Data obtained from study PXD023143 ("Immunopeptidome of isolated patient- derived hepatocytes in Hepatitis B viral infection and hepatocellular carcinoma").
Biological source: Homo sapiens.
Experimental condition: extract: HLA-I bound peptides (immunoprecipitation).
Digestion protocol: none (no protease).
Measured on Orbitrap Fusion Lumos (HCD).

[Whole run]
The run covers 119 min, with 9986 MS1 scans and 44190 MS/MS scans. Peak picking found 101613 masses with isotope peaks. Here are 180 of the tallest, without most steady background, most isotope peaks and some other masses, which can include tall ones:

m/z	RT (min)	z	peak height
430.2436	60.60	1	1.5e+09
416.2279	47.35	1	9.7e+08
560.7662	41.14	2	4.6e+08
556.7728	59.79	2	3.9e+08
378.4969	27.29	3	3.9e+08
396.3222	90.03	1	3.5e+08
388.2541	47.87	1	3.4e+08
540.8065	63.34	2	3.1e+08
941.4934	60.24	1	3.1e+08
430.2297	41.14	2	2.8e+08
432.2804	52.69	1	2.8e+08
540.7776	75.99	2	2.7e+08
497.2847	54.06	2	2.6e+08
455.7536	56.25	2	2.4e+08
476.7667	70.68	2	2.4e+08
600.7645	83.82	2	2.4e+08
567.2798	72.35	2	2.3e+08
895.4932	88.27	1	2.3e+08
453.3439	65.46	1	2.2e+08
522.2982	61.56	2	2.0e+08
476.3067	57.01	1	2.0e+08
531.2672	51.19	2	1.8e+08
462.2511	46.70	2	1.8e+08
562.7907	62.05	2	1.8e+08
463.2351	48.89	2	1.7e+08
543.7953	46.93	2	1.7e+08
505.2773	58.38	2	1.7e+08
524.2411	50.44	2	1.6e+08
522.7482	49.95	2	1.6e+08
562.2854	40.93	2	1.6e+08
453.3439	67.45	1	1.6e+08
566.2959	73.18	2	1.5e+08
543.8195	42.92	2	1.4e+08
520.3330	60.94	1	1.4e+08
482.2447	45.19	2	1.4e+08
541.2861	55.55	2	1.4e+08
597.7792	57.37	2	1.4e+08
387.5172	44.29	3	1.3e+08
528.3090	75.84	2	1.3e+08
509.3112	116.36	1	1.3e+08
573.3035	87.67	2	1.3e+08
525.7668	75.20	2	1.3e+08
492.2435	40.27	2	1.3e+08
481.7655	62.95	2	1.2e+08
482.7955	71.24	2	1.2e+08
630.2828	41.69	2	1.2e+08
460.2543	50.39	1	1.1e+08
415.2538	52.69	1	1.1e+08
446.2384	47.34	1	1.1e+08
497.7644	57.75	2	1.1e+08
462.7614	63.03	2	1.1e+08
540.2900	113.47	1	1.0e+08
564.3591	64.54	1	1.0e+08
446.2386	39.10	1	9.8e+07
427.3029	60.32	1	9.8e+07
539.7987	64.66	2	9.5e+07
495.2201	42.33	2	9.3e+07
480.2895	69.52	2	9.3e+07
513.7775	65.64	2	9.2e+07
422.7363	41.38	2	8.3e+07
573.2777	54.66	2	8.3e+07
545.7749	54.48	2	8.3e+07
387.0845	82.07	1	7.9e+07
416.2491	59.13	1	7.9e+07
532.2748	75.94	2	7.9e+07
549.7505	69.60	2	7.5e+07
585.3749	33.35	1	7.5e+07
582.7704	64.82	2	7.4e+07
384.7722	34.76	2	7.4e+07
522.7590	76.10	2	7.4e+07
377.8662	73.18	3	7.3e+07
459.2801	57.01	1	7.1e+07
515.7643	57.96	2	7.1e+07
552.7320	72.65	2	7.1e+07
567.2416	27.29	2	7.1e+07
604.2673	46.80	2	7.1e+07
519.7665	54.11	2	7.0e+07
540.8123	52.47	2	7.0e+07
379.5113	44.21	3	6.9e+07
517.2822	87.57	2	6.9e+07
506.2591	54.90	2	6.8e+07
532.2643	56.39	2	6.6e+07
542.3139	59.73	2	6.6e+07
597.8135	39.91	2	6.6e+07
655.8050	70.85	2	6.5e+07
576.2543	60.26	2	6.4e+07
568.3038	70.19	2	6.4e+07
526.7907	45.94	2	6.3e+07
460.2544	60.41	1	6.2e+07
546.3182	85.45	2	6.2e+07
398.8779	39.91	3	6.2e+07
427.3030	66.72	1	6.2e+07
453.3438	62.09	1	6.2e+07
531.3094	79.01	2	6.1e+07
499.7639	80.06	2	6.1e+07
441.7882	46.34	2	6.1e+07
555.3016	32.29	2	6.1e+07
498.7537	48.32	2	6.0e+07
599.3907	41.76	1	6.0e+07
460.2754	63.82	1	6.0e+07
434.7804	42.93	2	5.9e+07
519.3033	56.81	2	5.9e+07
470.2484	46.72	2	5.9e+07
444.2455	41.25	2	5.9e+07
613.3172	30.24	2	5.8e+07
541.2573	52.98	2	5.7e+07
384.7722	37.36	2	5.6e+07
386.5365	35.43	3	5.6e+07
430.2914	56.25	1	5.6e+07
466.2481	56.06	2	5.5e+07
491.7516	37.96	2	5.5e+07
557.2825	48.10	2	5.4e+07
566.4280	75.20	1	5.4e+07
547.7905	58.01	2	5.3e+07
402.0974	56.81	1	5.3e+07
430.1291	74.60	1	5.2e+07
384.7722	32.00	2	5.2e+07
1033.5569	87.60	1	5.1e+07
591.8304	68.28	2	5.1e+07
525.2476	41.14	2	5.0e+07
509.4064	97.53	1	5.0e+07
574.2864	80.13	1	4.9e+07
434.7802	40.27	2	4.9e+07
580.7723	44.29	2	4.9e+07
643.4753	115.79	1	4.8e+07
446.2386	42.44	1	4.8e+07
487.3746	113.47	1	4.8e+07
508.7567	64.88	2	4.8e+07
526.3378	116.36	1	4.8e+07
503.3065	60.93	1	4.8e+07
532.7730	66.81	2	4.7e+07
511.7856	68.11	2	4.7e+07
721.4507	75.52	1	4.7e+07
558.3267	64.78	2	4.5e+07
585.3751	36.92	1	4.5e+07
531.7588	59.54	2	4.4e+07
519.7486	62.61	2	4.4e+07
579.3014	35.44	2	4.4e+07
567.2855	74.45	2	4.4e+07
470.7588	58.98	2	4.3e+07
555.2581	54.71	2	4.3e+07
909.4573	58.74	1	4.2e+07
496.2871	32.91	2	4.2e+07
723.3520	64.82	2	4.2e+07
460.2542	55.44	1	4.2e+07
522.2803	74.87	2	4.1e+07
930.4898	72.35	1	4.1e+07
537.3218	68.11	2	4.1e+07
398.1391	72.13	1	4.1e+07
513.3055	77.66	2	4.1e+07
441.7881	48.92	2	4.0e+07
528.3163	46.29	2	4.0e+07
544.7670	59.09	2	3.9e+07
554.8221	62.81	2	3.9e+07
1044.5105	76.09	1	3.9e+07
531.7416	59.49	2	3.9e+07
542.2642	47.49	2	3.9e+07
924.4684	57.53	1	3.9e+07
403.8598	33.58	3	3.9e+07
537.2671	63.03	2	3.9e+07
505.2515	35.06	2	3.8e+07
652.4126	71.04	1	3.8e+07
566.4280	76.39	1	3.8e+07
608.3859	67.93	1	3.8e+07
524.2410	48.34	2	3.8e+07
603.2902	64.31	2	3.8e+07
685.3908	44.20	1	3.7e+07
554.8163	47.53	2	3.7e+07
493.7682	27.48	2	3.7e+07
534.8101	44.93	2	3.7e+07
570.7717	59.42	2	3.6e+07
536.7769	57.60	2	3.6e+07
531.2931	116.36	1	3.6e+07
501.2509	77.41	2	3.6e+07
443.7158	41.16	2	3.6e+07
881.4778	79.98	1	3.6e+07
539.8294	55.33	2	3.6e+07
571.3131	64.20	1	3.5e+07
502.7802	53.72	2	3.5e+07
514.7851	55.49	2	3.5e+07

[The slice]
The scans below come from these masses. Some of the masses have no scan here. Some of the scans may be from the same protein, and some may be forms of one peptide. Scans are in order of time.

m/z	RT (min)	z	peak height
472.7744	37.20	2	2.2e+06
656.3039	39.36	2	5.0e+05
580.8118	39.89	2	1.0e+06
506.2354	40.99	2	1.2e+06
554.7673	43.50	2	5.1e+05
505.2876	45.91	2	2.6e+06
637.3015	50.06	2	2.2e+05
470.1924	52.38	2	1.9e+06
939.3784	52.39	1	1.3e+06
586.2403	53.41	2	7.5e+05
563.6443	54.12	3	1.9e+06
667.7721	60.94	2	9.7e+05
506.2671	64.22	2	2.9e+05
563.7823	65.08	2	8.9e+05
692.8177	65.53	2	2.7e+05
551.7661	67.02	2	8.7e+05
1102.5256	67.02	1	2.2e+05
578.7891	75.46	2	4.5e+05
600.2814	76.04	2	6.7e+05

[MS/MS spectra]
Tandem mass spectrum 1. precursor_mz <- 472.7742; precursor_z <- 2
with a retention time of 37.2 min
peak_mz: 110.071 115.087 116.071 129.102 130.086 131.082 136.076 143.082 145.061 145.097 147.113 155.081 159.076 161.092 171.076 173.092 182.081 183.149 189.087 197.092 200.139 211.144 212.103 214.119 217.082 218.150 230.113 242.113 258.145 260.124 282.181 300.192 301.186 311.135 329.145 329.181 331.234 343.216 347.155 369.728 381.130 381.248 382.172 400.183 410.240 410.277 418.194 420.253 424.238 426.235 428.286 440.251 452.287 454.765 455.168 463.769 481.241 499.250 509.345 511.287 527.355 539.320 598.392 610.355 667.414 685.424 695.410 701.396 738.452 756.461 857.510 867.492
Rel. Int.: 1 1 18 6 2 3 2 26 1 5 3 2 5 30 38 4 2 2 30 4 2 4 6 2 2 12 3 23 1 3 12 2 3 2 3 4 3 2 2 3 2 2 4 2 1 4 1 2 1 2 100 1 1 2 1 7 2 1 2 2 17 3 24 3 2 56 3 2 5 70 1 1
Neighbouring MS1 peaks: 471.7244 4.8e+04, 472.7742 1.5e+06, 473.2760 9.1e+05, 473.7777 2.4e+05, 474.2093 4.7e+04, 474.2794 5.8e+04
What each peak is: [(147.113, "y1"), (218.150, "y2"), (331.234, "y3"), (428.286, "y4"), (527.355, "y5"), (598.392, "y6"), (685.424, "y7"), (343.216, "y7^2"), (756.461, "y8"), (857.510, "y9"), (189.087, "b2"), (260.124, "b3"), (347.155, "b4"), (418.194, "b5"), (129.102, "y1-H2O"), (130.086, "y1-NH3"), (200.139, "y2-H2O"), (410.277, "y4-H2O"), (667.414, "y7-H2O"), (738.452, "y8-H2O"), (369.728, "y8-H2O^2"), (420.253, "y9-H2O^2"), (171.076, "b2-H2O"), (242.113, "b3-H2O"), (329.145, "b4-H2O"), (400.183, "b5-H2O"), (499.250, "b6-H2O"), (161.092, "a2"), (463.769, "p-H2O^2"), (131.082, "internal AS-CO"), (145.097, "internal TA-CO"), (155.081, "internal TA-H2O"), (159.076, "internal AS"), (173.092, "internal TA"), (183.149, "internal PL-CO"), (211.144, "internal PL"), (212.103, "internal ASA-H2O"), (230.113, "internal ASA"), (258.145, "internal SAV"), (282.181, "internal PLA"), (329.181, "internal ASAV"), (381.248, "internal AVPL")]
Peptide candidates:
#1 STASAVPLAK | 0.99
Source protein: Hydroxymethylglutaryl-CoA synthase, mitochondrial (HMGCS2, P54868)

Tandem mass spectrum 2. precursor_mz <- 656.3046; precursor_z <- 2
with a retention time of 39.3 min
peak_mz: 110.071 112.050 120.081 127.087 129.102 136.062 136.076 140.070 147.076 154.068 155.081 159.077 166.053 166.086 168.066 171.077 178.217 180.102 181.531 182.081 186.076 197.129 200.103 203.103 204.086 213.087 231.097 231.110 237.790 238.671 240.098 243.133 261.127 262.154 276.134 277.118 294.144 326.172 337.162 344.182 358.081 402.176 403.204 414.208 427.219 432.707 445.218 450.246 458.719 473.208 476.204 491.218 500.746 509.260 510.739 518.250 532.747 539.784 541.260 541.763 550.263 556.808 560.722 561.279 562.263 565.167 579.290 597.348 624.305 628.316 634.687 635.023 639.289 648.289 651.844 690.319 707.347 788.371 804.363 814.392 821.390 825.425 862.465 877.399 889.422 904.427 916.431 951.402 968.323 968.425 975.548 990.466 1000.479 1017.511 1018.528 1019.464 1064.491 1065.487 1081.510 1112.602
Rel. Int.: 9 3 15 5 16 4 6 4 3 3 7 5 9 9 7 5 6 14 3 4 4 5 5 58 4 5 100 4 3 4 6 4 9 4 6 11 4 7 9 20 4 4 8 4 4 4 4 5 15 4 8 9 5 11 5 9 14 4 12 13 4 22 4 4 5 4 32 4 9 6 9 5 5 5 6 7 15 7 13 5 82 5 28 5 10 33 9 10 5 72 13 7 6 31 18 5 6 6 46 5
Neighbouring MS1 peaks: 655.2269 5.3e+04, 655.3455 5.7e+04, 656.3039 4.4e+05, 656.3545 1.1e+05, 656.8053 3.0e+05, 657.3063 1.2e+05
What each peak is: [(166.086, "y1"), (294.144, "y2"), (579.290, "y4"), (707.347, "y5"), (821.390, "y6"), (968.425, "y7"), (1081.510, "y8"), (541.260, "y8^2"), (231.097, "b2"), (344.182, "b3"), (491.218, "b4"), (889.422, "b7"), (445.218, "b7^2"), (276.134, "y2-H2O"), (277.118, "y2-NH3"), (561.279, "y4-H2O"), (562.263, "y4-NH3"), (690.319, "y5-NH3"), (804.363, "y6-NH3"), (904.427, "y7-CH4SO"), (951.402, "y7-NH3"), (476.204, "y7-NH3^2"), (1017.511, "y8-CH4SO"), (1064.491, "y8-NH3"), (509.260, "y8-CH4SO^2"), (532.747, "y8-NH3^2"), (213.087, "b2-H2O"), (326.172, "b3-H2O"), (427.219, "b4-CH4SO"), (473.208, "b4-H2O"), (825.425, "b7-CH4SO"), (203.103, "a2"), (624.305, "p-CH4SO^2"), (243.133, "internal EI"), (261.127, "internal IM(+15.99)"), (414.208, "internal QRE"), (120.081, "F immonium"), (541.763, "y8^2 M+1"), (1065.487, "y8-NH3 M+1")]
Peptide candidates:
#1 TEIM(+15.99)NQREQF | 0.99
Source protein: Hydroxymethylglutaryl-CoA synthase, mitochondrial (HMGCS2, P54868)
Apparently also in the isolation window: AQHLGESTVRTI [z=2] - b2 200.103, b3 337.162, b4 450.246, y8 862.465, y9 975.548, y10 1112.602

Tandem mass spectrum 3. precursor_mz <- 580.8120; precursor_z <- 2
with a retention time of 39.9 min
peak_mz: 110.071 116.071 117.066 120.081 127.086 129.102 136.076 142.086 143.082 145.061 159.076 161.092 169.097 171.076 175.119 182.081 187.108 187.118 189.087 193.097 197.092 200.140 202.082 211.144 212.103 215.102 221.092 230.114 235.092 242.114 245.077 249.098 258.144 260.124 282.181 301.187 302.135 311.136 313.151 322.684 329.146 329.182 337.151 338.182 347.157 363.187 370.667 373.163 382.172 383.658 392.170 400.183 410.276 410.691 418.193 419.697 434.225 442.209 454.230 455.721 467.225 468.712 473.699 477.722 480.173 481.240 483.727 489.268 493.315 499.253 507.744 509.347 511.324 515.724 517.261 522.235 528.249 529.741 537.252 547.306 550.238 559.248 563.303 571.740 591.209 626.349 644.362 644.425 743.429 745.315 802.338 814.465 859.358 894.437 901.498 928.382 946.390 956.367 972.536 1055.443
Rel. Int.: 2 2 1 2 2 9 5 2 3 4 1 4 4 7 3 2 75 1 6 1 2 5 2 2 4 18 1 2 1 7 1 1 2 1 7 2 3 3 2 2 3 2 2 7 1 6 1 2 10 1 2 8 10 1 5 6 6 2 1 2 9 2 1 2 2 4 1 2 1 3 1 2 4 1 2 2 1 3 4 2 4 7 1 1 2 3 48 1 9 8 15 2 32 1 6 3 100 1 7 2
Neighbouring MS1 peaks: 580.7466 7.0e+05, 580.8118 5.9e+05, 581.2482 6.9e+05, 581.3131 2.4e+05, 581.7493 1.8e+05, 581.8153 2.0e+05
Against scan 1, this peptide measures about 216.08 Da heavier. Recurring here: scan 1's b2, b3, b4 and b5. Shifted by that mass: scan 1's y1 to 363.187 (y3 here), y2 to 434.225 (y4 here), y3 to 547.306 (y5 here), y4 to 644.362 (y6 here), y5 to 743.429 (y7 here).
What each peak is: [(235.092, "y2"), (363.187, "y3"), (434.225, "y4"), (547.306, "y5"), (644.362, "y6"), (322.684, "y6^2"), (743.429, "y7"), (814.465, "y8"), (901.498, "y9"), (972.536, "y10"), (189.087, "b2"), (260.124, "b3"), (347.157, "b4"), (418.193, "b5"), (517.261, "b6"), (626.349, "y6-H2O"), (171.076, "b2-H2O"), (242.114, "b3-H2O"), (329.146, "b4-H2O"), (400.183, "b5-H2O"), (499.253, "b6-H2O"), (161.092, "a2"), (489.268, "a6"), (212.103, "internal ASA-H2O"), (230.114, "internal ASA"), (258.144, "internal SAV"), (282.181, "internal PLA"), (301.187, "internal AKT"), (329.182, "internal ASAV"), (410.276, "internal PLAK"), (511.324, "internal PLAKT")]
Peptide candidates:
#1 STASAVPLAKTD | 0.99
Source protein: Hydroxymethylglutaryl-CoA synthase, mitochondrial (HMGCS2, P54868)

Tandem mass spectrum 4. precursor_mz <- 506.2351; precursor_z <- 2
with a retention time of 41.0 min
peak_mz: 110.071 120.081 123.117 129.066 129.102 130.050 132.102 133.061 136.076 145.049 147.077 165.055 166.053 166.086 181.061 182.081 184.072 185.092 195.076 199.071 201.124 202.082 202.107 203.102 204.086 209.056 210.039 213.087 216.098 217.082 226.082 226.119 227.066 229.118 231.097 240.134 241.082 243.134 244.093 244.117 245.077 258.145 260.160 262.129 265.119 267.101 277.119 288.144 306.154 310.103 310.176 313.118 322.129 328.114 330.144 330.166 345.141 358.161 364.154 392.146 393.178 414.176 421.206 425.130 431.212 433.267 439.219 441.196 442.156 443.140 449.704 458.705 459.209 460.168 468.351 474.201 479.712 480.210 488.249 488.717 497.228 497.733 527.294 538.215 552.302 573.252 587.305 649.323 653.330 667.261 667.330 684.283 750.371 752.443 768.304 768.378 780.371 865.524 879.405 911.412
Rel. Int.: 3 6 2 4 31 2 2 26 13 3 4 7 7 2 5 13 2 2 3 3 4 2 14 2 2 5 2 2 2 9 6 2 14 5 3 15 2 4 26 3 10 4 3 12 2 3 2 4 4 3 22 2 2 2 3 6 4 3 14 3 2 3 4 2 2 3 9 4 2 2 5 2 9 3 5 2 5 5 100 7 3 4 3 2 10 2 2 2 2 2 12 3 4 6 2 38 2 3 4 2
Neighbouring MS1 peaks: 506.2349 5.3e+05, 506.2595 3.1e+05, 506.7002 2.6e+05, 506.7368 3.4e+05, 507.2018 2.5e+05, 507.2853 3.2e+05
What each peak is: [(182.081, "y1"), (310.176, "y2"), (439.219, "y3"), (552.302, "y4"), (667.330, "y5"), (768.378, "y6"), (244.093, "b2"), (345.141, "b3"), (460.168, "b4"), (573.252, "b5"), (421.206, "y3-H2O"), (649.323, "y5-H2O"), (750.371, "y6-H2O"), (879.405, "y7-NH3"), (226.082, "b2-H2O"), (227.066, "b2-NH3"), (328.114, "b3-NH3"), (442.156, "b4-H2O"), (443.140, "b4-NH3"), (684.283, "b6-H2O"), (216.098, "a2"), (497.228, "p-H2O^2"), (330.166, "internal TDL"), (358.161, "internal DLE"), (459.209, "internal TDLE"), (136.076, "Y immonium"), (497.733, "p-H2O^2 M+1")]
Peptide candidates:
#1 DQTDLEKY | 0.99
Source protein: Hydroxymethylglutaryl-CoA synthase, mitochondrial (HMGCS2, P54868)

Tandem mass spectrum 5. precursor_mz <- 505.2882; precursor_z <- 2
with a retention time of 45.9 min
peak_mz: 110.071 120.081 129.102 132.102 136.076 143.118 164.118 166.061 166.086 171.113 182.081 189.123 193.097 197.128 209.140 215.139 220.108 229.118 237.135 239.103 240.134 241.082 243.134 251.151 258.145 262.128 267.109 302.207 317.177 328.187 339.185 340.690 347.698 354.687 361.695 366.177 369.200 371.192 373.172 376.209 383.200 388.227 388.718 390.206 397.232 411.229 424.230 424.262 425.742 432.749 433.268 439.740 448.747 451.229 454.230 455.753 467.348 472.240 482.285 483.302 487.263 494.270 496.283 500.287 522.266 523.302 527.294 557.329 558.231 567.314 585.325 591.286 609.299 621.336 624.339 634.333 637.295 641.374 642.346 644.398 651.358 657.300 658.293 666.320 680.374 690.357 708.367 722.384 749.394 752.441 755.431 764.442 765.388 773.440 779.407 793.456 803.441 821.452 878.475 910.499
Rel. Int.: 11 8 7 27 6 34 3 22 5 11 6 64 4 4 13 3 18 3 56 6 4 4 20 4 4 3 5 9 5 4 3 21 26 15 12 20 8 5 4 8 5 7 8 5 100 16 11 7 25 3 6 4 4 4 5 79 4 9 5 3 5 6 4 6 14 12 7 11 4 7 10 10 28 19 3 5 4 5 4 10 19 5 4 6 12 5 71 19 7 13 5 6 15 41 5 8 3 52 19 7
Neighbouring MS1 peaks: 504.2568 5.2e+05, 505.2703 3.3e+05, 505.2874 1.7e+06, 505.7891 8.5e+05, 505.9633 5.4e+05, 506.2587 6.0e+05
What each peak is: [(132.102, "y1"), (189.123, "y2"), (302.207, "y3"), (644.398, "y6"), (773.440, "y7"), (910.499, "y8"), (455.753, "y8^2"), (237.135, "b2"), (366.177, "b3"), (494.270, "b4"), (609.299, "b5"), (708.367, "b6"), (354.687, "b6^2"), (821.452, "b7"), (411.229, "b7^2"), (878.475, "b8"), (439.740, "b8^2"), (171.113, "y2-H2O"), (755.431, "y7-H2O"), (591.286, "b5-H2O"), (690.357, "b6-H2O"), (803.441, "b7-H2O"), (209.140, "a2"), (680.374, "a6"), (793.456, "a7"), (496.283, "p-H2O^2"), (240.134, "internal EK-H2O"), (258.145, "internal EK"), (267.109, "internal HE"), (328.187, "internal DVI"), (373.172, "internal EKD"), (472.240, "internal EKDV"), (110.071, "H immonium")]
Peptide candidates:
#1 VHEKDVIGI | 0.99
Source protein: WD40 repeat-containing protein SMU1 (SMU1, Q2TAY7)

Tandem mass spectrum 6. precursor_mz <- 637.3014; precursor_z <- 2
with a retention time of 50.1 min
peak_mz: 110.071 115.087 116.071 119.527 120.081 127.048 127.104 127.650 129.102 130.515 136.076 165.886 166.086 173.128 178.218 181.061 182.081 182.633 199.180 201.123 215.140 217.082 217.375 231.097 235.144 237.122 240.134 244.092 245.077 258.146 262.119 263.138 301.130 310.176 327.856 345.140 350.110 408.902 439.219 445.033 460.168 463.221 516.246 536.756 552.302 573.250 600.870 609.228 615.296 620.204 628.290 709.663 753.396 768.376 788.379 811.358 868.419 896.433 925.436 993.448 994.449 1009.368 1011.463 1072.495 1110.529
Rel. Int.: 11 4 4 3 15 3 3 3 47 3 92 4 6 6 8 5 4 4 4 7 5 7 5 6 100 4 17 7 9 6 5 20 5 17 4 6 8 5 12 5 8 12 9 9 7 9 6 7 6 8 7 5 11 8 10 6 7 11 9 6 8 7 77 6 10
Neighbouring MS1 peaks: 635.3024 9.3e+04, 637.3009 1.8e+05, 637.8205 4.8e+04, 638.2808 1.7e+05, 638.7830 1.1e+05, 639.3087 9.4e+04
Relative to scan 4, the neutral mass is about 262.13 Da heavier. The peaks in common include scan 4's y1, y2, y3, y4 and y6.
What each peak is: [(182.081, "y1"), (310.176, "y2"), (439.219, "y3"), (552.302, "y4"), (768.376, "y6"), (896.433, "y7"), (1011.463, "y8"), (1110.529, "y9"), (263.138, "b2"), (993.448, "y8-H2O"), (235.144, "a2"), (628.290, "p-H2O^2"), (217.082, "internal TD"), (240.134, "internal EK-H2O"), (244.092, "internal DQ"), (258.146, "internal EK"), (345.140, "internal DQT"), (460.168, "internal DQTD"), (136.076, "Y immonium"), (994.449, "y8-H2O M+1")]
Peptide candidates:
#1 YVDQTDLEKY | 0.99
Source protein: Hydroxymethylglutaryl-CoA synthase, mitochondrial (HMGCS2, P54868)

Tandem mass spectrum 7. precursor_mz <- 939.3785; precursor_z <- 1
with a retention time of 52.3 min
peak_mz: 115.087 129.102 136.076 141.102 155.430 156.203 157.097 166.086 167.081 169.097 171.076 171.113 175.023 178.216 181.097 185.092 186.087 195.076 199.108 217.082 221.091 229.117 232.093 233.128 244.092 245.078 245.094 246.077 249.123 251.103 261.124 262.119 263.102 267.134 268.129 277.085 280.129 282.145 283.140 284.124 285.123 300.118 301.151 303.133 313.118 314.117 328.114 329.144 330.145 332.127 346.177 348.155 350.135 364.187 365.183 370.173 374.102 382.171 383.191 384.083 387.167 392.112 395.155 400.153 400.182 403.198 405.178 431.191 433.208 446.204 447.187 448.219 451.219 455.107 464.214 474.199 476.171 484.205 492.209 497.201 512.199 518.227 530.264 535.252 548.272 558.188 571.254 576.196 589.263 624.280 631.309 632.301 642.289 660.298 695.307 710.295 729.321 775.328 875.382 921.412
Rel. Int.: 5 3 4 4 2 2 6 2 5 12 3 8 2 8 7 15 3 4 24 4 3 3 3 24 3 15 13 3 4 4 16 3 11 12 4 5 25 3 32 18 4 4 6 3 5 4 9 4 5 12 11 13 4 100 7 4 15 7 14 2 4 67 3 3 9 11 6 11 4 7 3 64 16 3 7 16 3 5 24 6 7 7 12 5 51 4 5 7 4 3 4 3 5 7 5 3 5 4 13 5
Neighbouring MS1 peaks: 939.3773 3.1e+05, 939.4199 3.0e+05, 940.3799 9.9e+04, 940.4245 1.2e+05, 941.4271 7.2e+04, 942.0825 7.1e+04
What each peak is: [(166.086, "y1"), (267.134, "y2"), (364.187, "y3"), (451.219, "y4"), (548.272, "y5"), (695.307, "y6"), (245.078, "b2"), (392.112, "b3"), (576.196, "b5"), (249.123, "y2-H2O"), (346.177, "y3-H2O"), (433.208, "y4-H2O"), (530.264, "y5-H2O"), (631.309, "y6-CH4SO"), (328.114, "b3-CH4SO"), (512.199, "b5-CH4SO"), (558.188, "b5-H2O"), (710.295, "b7-CH4SO"), (217.082, "a2"), (875.382, "p-CH4SO"), (282.145, "internal PSP"), (314.117, "internal M(+15.99)PS-H2O"), (332.127, "internal M(+15.99)PS"), (383.191, "internal PSPT")]
Peptide candidates:
#1 DEM(+15.99)PSPTF | 0.99
Source protein: Apolipoprotein C-II (APOC2, P02655)
Apparently also in the isolation window: PYSGSPANF [z=1] - b2 261.124, y2 280.129, b3 348.155, b4 405.178, y4 448.219, b5 492.209, y5 535.252, b6 589.263, b7 660.298

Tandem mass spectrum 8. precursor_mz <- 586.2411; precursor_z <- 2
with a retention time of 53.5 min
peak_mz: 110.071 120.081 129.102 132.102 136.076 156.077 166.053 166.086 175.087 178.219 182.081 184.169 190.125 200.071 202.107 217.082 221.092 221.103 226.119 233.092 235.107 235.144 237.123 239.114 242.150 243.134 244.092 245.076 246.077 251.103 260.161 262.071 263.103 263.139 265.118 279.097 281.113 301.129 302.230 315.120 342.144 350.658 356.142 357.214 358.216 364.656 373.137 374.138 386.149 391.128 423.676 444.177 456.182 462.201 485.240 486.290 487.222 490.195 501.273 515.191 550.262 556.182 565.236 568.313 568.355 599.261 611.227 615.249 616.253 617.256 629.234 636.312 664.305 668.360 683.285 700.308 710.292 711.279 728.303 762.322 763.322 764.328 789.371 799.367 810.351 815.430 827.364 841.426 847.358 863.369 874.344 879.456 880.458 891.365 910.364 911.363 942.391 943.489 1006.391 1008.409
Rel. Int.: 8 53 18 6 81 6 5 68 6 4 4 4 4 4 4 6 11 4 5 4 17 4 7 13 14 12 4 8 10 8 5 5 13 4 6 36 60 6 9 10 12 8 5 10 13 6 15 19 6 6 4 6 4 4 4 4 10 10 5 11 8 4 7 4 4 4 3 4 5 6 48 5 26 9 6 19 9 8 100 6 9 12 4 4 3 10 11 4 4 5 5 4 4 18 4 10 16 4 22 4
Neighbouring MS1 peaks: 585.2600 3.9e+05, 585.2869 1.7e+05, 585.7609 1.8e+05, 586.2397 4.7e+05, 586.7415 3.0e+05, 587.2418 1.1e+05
What each peak is: [(166.086, "y1"), (281.113, "y2"), (444.177, "y3"), (239.114, "b2"), (386.149, "b3"), (515.191, "b4"), (629.234, "b5"), (315.120, "b5^2"), (728.303, "b6"), (364.656, "b6^2"), (891.365, "b7"), (1006.391, "b8"), (263.103, "y2-H2O"), (221.103, "b2-H2O"), (565.236, "b5-CH4SO"), (611.227, "b5-H2O"), (664.305, "b6-CH4SO"), (710.292, "b6-H2O"), (711.279, "b6-NH3"), (356.142, "b6-NH3^2"), (827.364, "b7-CH4SO"), (874.344, "b7-NH3"), (942.391, "b8-CH4SO"), (700.308, "a6"), (863.369, "a7"), (235.144, "internal VY-CO"), (244.092, "internal EN"), (251.103, "internal YD-CO"), (263.139, "internal VY"), (279.097, "internal YD"), (391.128, "internal M(+15.99)EN"), (490.195, "internal M(+15.99)ENV"), (110.071, "H immonium"), (120.081, "F immonium"), (136.076, "Y immonium")]
Peptide candidates:
#1 THM(+15.99)ENVYDF | 0.99
Source protein: Hydroxymethylglutaryl-CoA synthase, mitochondrial (HMGCS2, P54868)

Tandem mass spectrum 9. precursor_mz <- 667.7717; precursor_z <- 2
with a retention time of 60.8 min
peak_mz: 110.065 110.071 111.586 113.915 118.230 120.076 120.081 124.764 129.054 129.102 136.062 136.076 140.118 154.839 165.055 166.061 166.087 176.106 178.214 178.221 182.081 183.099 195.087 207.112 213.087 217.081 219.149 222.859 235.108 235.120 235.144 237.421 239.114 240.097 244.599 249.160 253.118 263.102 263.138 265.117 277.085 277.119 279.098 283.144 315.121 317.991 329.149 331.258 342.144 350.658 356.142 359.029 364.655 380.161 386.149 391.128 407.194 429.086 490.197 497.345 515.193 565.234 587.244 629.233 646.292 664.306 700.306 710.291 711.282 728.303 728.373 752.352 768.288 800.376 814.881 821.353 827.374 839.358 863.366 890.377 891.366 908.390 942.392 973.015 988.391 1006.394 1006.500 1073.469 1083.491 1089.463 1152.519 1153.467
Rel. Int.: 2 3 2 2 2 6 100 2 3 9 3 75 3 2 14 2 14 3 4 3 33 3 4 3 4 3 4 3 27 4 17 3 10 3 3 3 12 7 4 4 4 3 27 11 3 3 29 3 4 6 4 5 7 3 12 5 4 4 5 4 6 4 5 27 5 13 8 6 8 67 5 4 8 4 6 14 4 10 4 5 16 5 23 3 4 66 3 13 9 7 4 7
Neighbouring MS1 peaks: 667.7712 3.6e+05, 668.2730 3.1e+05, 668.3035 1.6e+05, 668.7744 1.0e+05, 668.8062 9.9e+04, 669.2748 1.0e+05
Compared with scan 8, the neutral mass is about 163.06 Da heavier. Recurring here: scan 8's b3, b4, b5, b5^2, b6, b6^2, b7 and b8. Shifted by that mass: scan 8's y1 to 329.149 (y2 here).
What each peak is: [(182.081, "y1"), (329.149, "y2"), (239.114, "b2"), (386.149, "b3"), (515.193, "b4"), (629.233, "b5"), (315.121, "b5^2"), (728.303, "b6"), (364.655, "b6^2"), (891.366, "b7"), (1006.394, "b8"), (1153.467, "b9"), (565.234, "b5-CH4SO"), (664.306, "b6-CH4SO"), (710.291, "b6-H2O"), (711.282, "b6-NH3"), (356.142, "b6-NH3^2"), (827.374, "b7-CH4SO"), (942.392, "b8-CH4SO"), (988.391, "b8-H2O"), (1089.463, "b9-CH4SO"), (700.306, "a6"), (863.366, "a7"), (235.108, "internal DF-CO"), (235.144, "internal VY-CO"), (263.102, "internal DF"), (263.138, "internal VY"), (277.085, "internal M(+15.99)E"), (279.098, "internal YD"), (391.128, "internal M(+15.99)EN"), (490.197, "internal M(+15.99)ENV"), (110.071, "H immonium"), (120.081, "F immonium"), (136.076, "Y immonium")]
Peptide candidates:
#1 THM(+15.99)ENVYDFY | 0.99
Source protein: Hydroxymethylglutaryl-CoA synthase, mitochondrial (HMGCS2, P54868)

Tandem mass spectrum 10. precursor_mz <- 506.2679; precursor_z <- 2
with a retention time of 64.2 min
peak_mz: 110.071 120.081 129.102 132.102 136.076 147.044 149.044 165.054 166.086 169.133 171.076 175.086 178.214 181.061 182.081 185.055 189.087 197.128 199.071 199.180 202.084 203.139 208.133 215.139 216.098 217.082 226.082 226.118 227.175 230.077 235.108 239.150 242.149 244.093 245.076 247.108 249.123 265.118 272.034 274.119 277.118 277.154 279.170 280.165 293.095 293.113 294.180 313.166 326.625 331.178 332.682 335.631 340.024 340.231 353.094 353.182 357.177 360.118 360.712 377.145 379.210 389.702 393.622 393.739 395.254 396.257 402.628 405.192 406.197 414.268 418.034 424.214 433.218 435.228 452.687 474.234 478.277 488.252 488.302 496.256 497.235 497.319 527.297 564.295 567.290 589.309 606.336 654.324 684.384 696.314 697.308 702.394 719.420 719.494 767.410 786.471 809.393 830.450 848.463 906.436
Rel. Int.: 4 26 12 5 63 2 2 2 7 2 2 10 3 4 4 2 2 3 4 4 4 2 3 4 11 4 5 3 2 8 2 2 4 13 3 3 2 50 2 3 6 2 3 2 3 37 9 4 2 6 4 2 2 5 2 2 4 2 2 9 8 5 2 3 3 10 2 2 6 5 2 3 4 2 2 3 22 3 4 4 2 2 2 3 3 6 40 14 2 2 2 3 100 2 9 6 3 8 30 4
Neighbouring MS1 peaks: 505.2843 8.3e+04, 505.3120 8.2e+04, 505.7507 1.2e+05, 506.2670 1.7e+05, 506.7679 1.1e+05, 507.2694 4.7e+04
What each peak is: [(166.086, "y1"), (379.210, "y3"), (478.277, "y4"), (606.336, "y5"), (719.420, "y6"), (848.463, "y7"), (293.113, "b2"), (406.197, "b3"), (589.309, "y5-NH3"), (702.394, "y6-NH3"), (830.450, "y7-H2O"), (265.118, "a2"), (242.149, "internal LQ"), (497.319, "internal LQVR"), (120.081, "F immonium"), (136.076, "Y immonium")]
Peptide candidates:
#1 YELQVRGF | 0.99
Source protein: Dolichyl-diphosphooligosaccharide--protein glycosyltransferase subunit MAGT1 (MAGT1, Q9H0U3)

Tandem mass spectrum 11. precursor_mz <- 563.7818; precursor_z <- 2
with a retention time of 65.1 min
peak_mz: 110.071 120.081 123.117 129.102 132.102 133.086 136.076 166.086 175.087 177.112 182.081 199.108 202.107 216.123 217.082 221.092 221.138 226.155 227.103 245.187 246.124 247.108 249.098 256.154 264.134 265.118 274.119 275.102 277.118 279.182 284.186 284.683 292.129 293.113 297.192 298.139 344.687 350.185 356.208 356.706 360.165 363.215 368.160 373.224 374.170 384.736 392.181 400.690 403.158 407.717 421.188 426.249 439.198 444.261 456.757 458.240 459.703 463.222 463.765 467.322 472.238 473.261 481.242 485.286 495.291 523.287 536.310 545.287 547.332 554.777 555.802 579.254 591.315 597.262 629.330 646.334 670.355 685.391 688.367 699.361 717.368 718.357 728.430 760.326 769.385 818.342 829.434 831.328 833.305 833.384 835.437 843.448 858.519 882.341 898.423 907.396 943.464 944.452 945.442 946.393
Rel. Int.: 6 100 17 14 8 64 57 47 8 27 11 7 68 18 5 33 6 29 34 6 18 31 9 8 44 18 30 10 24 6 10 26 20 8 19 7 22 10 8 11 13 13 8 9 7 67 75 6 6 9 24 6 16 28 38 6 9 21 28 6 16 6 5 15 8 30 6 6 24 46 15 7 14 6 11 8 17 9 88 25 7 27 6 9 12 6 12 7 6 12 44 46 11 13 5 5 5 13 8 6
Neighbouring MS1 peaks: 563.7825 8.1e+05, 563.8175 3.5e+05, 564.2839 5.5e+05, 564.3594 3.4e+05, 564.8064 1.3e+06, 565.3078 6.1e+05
What each peak is: [(166.086, "y1"), (392.181, "y3"), (463.222, "y4"), (591.315, "y5"), (688.367, "y6"), (344.687, "y6^2"), (835.437, "y7"), (292.129, "b2"), (439.198, "b3"), (481.242, "b8^2"), (277.118, "y2-H2O"), (374.170, "y3-H2O"), (670.355, "y6-H2O"), (274.119, "b2-H2O"), (275.102, "b2-NH3"), (421.188, "b3-H2O"), (646.334, "b5-H2O"), (717.368, "b6-H2O"), (718.357, "b6-NH3"), (407.717, "b7-H2O^2"), (943.464, "b8-H2O"), (944.452, "b8-NH3"), (472.238, "b8-H2O^2"), (264.134, "a2"), (554.777, "p-H2O^2"), (199.108, "internal PE-CO"), (226.155, "internal PK"), (227.103, "internal PE"), (297.192, "internal PKA"), (298.139, "internal APE"), (373.224, "internal FPK"), (444.261, "internal FPKA"), (523.287, "internal PKAPE"), (120.081, "F immonium"), (136.076, "Y immonium")]
Peptide candidates:
#1 QYFPKAPEF | 0.99
Source protein: Ubiquitin carboxyl-terminal hydrolase 48 (USP48, Q86UV5)

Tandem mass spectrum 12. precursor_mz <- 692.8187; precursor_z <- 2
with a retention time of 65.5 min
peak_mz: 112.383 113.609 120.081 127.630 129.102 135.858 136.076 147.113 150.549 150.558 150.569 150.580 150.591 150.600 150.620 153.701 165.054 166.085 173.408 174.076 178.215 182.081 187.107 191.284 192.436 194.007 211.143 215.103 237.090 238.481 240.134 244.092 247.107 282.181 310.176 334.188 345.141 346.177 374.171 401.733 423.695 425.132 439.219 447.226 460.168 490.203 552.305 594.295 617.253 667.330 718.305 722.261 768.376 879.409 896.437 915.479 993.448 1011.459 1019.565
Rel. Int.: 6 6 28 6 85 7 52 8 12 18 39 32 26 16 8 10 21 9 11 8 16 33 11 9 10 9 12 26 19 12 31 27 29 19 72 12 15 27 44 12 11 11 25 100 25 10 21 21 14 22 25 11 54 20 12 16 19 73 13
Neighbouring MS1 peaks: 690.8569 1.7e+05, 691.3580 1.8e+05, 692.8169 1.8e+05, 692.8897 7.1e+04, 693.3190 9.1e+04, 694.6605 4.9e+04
Relative to scan 6, the neutral mass is about 111.03 Da heavier. The peaks in common include scan 6's y1, y2, y3, y4, y6, y7 and y8. Shifted by that mass: that scan's b2 to 374.171 (b3 here).
What each peak is: [(182.081, "y1"), (310.176, "y2"), (439.219, "y3"), (552.305, "y4"), (667.330, "y5"), (768.376, "y6"), (896.437, "y7"), (1011.459, "y8"), (374.171, "b3"), (617.253, "b5"), (718.305, "b6"), (879.409, "y7-NH3"), (993.448, "y8-H2O"), (247.107, "a2"), (346.177, "a3"), (187.107, "internal VD-CO"), (215.103, "internal VD"), (244.092, "internal DQ"), (345.141, "internal DQT"), (460.168, "internal DQTD"), (136.076, "Y immonium")]
Peptide candidates:
#1 (-17.03)-QYVDQTDLEKY | 0.99
Source protein: Hydroxymethylglutaryl-CoA synthase, mitochondrial (HMGCS2, P54868)

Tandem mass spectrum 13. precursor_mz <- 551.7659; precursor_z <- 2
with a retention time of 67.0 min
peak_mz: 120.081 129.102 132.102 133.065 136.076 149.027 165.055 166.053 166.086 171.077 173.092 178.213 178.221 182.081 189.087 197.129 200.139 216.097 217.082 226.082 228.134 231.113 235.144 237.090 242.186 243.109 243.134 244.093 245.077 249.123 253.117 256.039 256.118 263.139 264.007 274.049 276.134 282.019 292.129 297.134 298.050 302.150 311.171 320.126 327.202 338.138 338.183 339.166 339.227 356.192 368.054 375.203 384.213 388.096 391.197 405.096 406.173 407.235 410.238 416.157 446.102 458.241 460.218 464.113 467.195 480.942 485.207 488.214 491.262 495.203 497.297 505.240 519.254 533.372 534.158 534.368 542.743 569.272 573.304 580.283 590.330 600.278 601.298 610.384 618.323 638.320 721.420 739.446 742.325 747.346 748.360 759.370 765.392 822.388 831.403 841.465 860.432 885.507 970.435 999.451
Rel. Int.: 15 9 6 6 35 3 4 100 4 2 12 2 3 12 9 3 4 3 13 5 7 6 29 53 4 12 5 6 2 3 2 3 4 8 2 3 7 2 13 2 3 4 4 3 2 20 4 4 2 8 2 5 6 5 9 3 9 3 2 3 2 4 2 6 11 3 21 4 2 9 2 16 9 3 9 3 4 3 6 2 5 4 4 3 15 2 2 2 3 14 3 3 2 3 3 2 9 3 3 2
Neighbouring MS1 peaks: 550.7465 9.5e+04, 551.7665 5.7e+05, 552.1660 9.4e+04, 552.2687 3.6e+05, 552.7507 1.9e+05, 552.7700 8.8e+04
What each peak is: [(166.053, "y1"), (237.090, "y2"), (338.138, "y3"), (485.207, "y4"), (263.139, "b2"), (391.197, "b3"), (505.240, "b4"), (618.323, "b5"), (765.392, "b6"), (173.092, "y2-CH4SO"), (320.126, "y3-H2O"), (467.195, "y4-H2O"), (580.283, "y5-H2O"), (822.388, "y7-H2O"), (488.214, "b4-NH3"), (601.298, "b5-NH3"), (748.360, "b6-NH3"), (235.144, "a2"), (590.330, "a5"), (200.139, "internal NI-CO"), (228.134, "internal NI"), (231.113, "internal FT-H2O"), (243.109, "internal QN"), (249.123, "internal FT"), (292.129, "internal YQ"), (356.192, "internal QNI"), (375.203, "internal NIF"), (406.173, "internal YQN"), (519.254, "internal YQNI"), (120.081, "F immonium"), (136.076, "Y immonium")]
Peptide candidates:
#1 VYQNIFTAM(+15.99) | 0.99
Source protein: Guanine nucleotide-binding protein subunit alpha-11 (GNA11, P29992) (or a close relative)

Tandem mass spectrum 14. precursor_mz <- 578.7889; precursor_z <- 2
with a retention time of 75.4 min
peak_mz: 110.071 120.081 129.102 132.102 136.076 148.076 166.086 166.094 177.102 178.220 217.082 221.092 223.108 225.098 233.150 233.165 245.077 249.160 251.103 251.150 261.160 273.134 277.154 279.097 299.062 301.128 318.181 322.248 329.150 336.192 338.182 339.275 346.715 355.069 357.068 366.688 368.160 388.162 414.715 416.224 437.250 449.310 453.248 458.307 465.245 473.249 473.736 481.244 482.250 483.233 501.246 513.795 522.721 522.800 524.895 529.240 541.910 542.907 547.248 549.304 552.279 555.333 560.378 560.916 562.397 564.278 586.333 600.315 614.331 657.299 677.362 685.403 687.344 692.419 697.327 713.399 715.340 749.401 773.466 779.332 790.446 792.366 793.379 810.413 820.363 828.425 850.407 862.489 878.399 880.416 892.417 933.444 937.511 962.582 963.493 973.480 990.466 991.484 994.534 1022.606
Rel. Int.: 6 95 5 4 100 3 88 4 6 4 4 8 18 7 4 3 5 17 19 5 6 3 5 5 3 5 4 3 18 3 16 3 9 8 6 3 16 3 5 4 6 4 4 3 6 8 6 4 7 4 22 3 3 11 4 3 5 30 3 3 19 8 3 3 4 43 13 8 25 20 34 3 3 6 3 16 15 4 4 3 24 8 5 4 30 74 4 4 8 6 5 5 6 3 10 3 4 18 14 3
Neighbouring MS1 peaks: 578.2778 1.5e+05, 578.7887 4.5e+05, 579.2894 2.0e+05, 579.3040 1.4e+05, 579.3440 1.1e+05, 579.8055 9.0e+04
What each peak is: [(166.086, "y1"), (329.150, "y2"), (880.416, "y7"), (277.154, "b2"), (501.246, "b4"), (614.331, "b5"), (713.399, "b6"), (828.425, "b7"), (414.715, "b7^2"), (991.484, "b8"), (148.076, "y1-H2O"), (483.233, "b4-H2O"), (810.413, "b7-H2O"), (973.480, "b8-H2O"), (249.160, "a2"), (336.192, "a3"), (473.249, "a4"), (586.333, "a5"), (685.403, "a6"), (963.493, "a8"), (223.108, "internal YS-CO"), (225.098, "internal SH"), (251.103, "internal YS"), (251.150, "internal HL"), (279.097, "internal DY"), (338.182, "internal SHL"), (388.162, "internal YSH"), (437.250, "internal SHLV"), (465.245, "internal HLVD"), (110.071, "H immonium"), (120.081, "F immonium"), (136.076, "Y immonium")]
Peptide candidates:
#1 LYSHLVDYF | 0.99
Source protein: Guanine nucleotide-binding protein subunit alpha-11 (GNA11, P29992)

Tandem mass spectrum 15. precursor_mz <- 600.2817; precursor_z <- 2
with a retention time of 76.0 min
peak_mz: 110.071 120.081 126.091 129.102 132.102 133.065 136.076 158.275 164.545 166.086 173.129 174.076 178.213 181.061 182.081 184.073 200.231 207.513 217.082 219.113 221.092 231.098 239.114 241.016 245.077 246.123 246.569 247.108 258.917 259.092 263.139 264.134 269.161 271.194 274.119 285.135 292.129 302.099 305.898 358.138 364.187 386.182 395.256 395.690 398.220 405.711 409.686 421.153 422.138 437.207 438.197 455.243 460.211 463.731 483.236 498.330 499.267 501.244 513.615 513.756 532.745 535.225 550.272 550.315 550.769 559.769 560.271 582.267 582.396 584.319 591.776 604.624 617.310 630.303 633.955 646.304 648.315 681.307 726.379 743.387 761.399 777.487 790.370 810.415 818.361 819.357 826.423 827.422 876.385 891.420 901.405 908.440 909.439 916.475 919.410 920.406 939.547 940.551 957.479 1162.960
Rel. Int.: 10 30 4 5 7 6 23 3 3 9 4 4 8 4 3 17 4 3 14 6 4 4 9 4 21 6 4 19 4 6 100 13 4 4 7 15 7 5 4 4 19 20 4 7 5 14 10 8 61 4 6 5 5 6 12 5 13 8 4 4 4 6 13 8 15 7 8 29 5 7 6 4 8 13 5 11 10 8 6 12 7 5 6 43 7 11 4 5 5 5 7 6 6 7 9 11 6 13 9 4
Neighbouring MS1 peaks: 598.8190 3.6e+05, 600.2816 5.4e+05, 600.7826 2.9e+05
What each peak is: [(166.086, "y1"), (263.139, "y2"), (364.187, "y3"), (501.244, "y4"), (648.315, "y5"), (761.399, "y6"), (908.440, "y7"), (292.129, "b2"), (483.236, "y4-H2O"), (630.303, "y5-H2O"), (743.387, "y6-H2O"), (274.119, "b2-H2O"), (421.153, "b3-H2O"), (422.138, "b3-NH3"), (535.225, "b4-NH3"), (681.307, "b5-H2O"), (818.361, "b6-H2O"), (819.357, "b6-NH3"), (409.686, "b6-H2O^2"), (919.410, "b7-H2O"), (920.406, "b7-NH3"), (460.211, "b7-H2O^2"), (264.134, "a2"), (239.114, "internal HT"), (285.135, "internal FH"), (386.182, "internal FHT"), (398.220, "internal IFH"), (499.267, "internal IFHT"), (110.071, "H immonium"), (120.081, "F immonium"), (136.076, "Y immonium"), (909.439, "y7 M+1")]
Peptide candidates:
#1 QYM(+15.99)IFHTPF | 0.99
Source protein: Hydroxymethylglutaryl-CoA synthase, mitochondrial (HMGCS2, P54868)

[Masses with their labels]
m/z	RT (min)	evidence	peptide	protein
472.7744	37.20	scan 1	STASAVPLAK	HMGCS2
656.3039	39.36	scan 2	TEIM(+15.99)NQREQF	HMGCS2
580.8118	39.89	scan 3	STASAVPLAKTD	HMGCS2
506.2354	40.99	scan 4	DQTDLEKY	HMGCS2
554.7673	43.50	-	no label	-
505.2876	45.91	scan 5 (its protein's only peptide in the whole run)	VHEKDVIGI	SMU1 (rests on one peptide)
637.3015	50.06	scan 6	YVDQTDLEKY	HMGCS2
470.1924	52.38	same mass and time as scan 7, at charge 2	DEM(+15.99)PSPTF	APOC2
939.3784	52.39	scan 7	DEM(+15.99)PSPTF	APOC2
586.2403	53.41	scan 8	THM(+15.99)ENVYDF	HMGCS2
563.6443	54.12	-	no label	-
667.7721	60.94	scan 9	THM(+15.99)ENVYDFY	HMGCS2
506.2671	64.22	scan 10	YELQVRGF	MAGT1
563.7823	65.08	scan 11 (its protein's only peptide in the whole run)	QYFPKAPEF	USP48 (rests on one peptide)
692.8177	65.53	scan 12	(-17.03)-QYVDQTDLEKY	HMGCS2
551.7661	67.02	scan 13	VYQNIFTAM(+15.99)	GNA11 (or a close relative)
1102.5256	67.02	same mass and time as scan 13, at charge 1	VYQNIFTAM(+15.99)	GNA11 (or a close relative)
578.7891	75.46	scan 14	LYSHLVDYF	GNA11
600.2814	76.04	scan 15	QYM(+15.99)IFHTPF	HMGCS2

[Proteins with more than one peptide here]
- Scans 1, 2, 3, 4, 6, 8, 9, 12 and 15: 9 peptides of Hydroxymethylglutaryl-CoA synthase, mitochondrial (HMGCS2, P54868). These scans cover residues 37-48, 66-76, 233-242, 296-304 and 461-470 of its 508 residues.
- Scans 13 and 14: 2 peptides of Guanine nucleotide-binding protein subunit alpha-11 (GNA11, P29992). These scans cover residues 79-87 and 284-292 of its 359 residues. 1 of the peptides could also come from a close relative.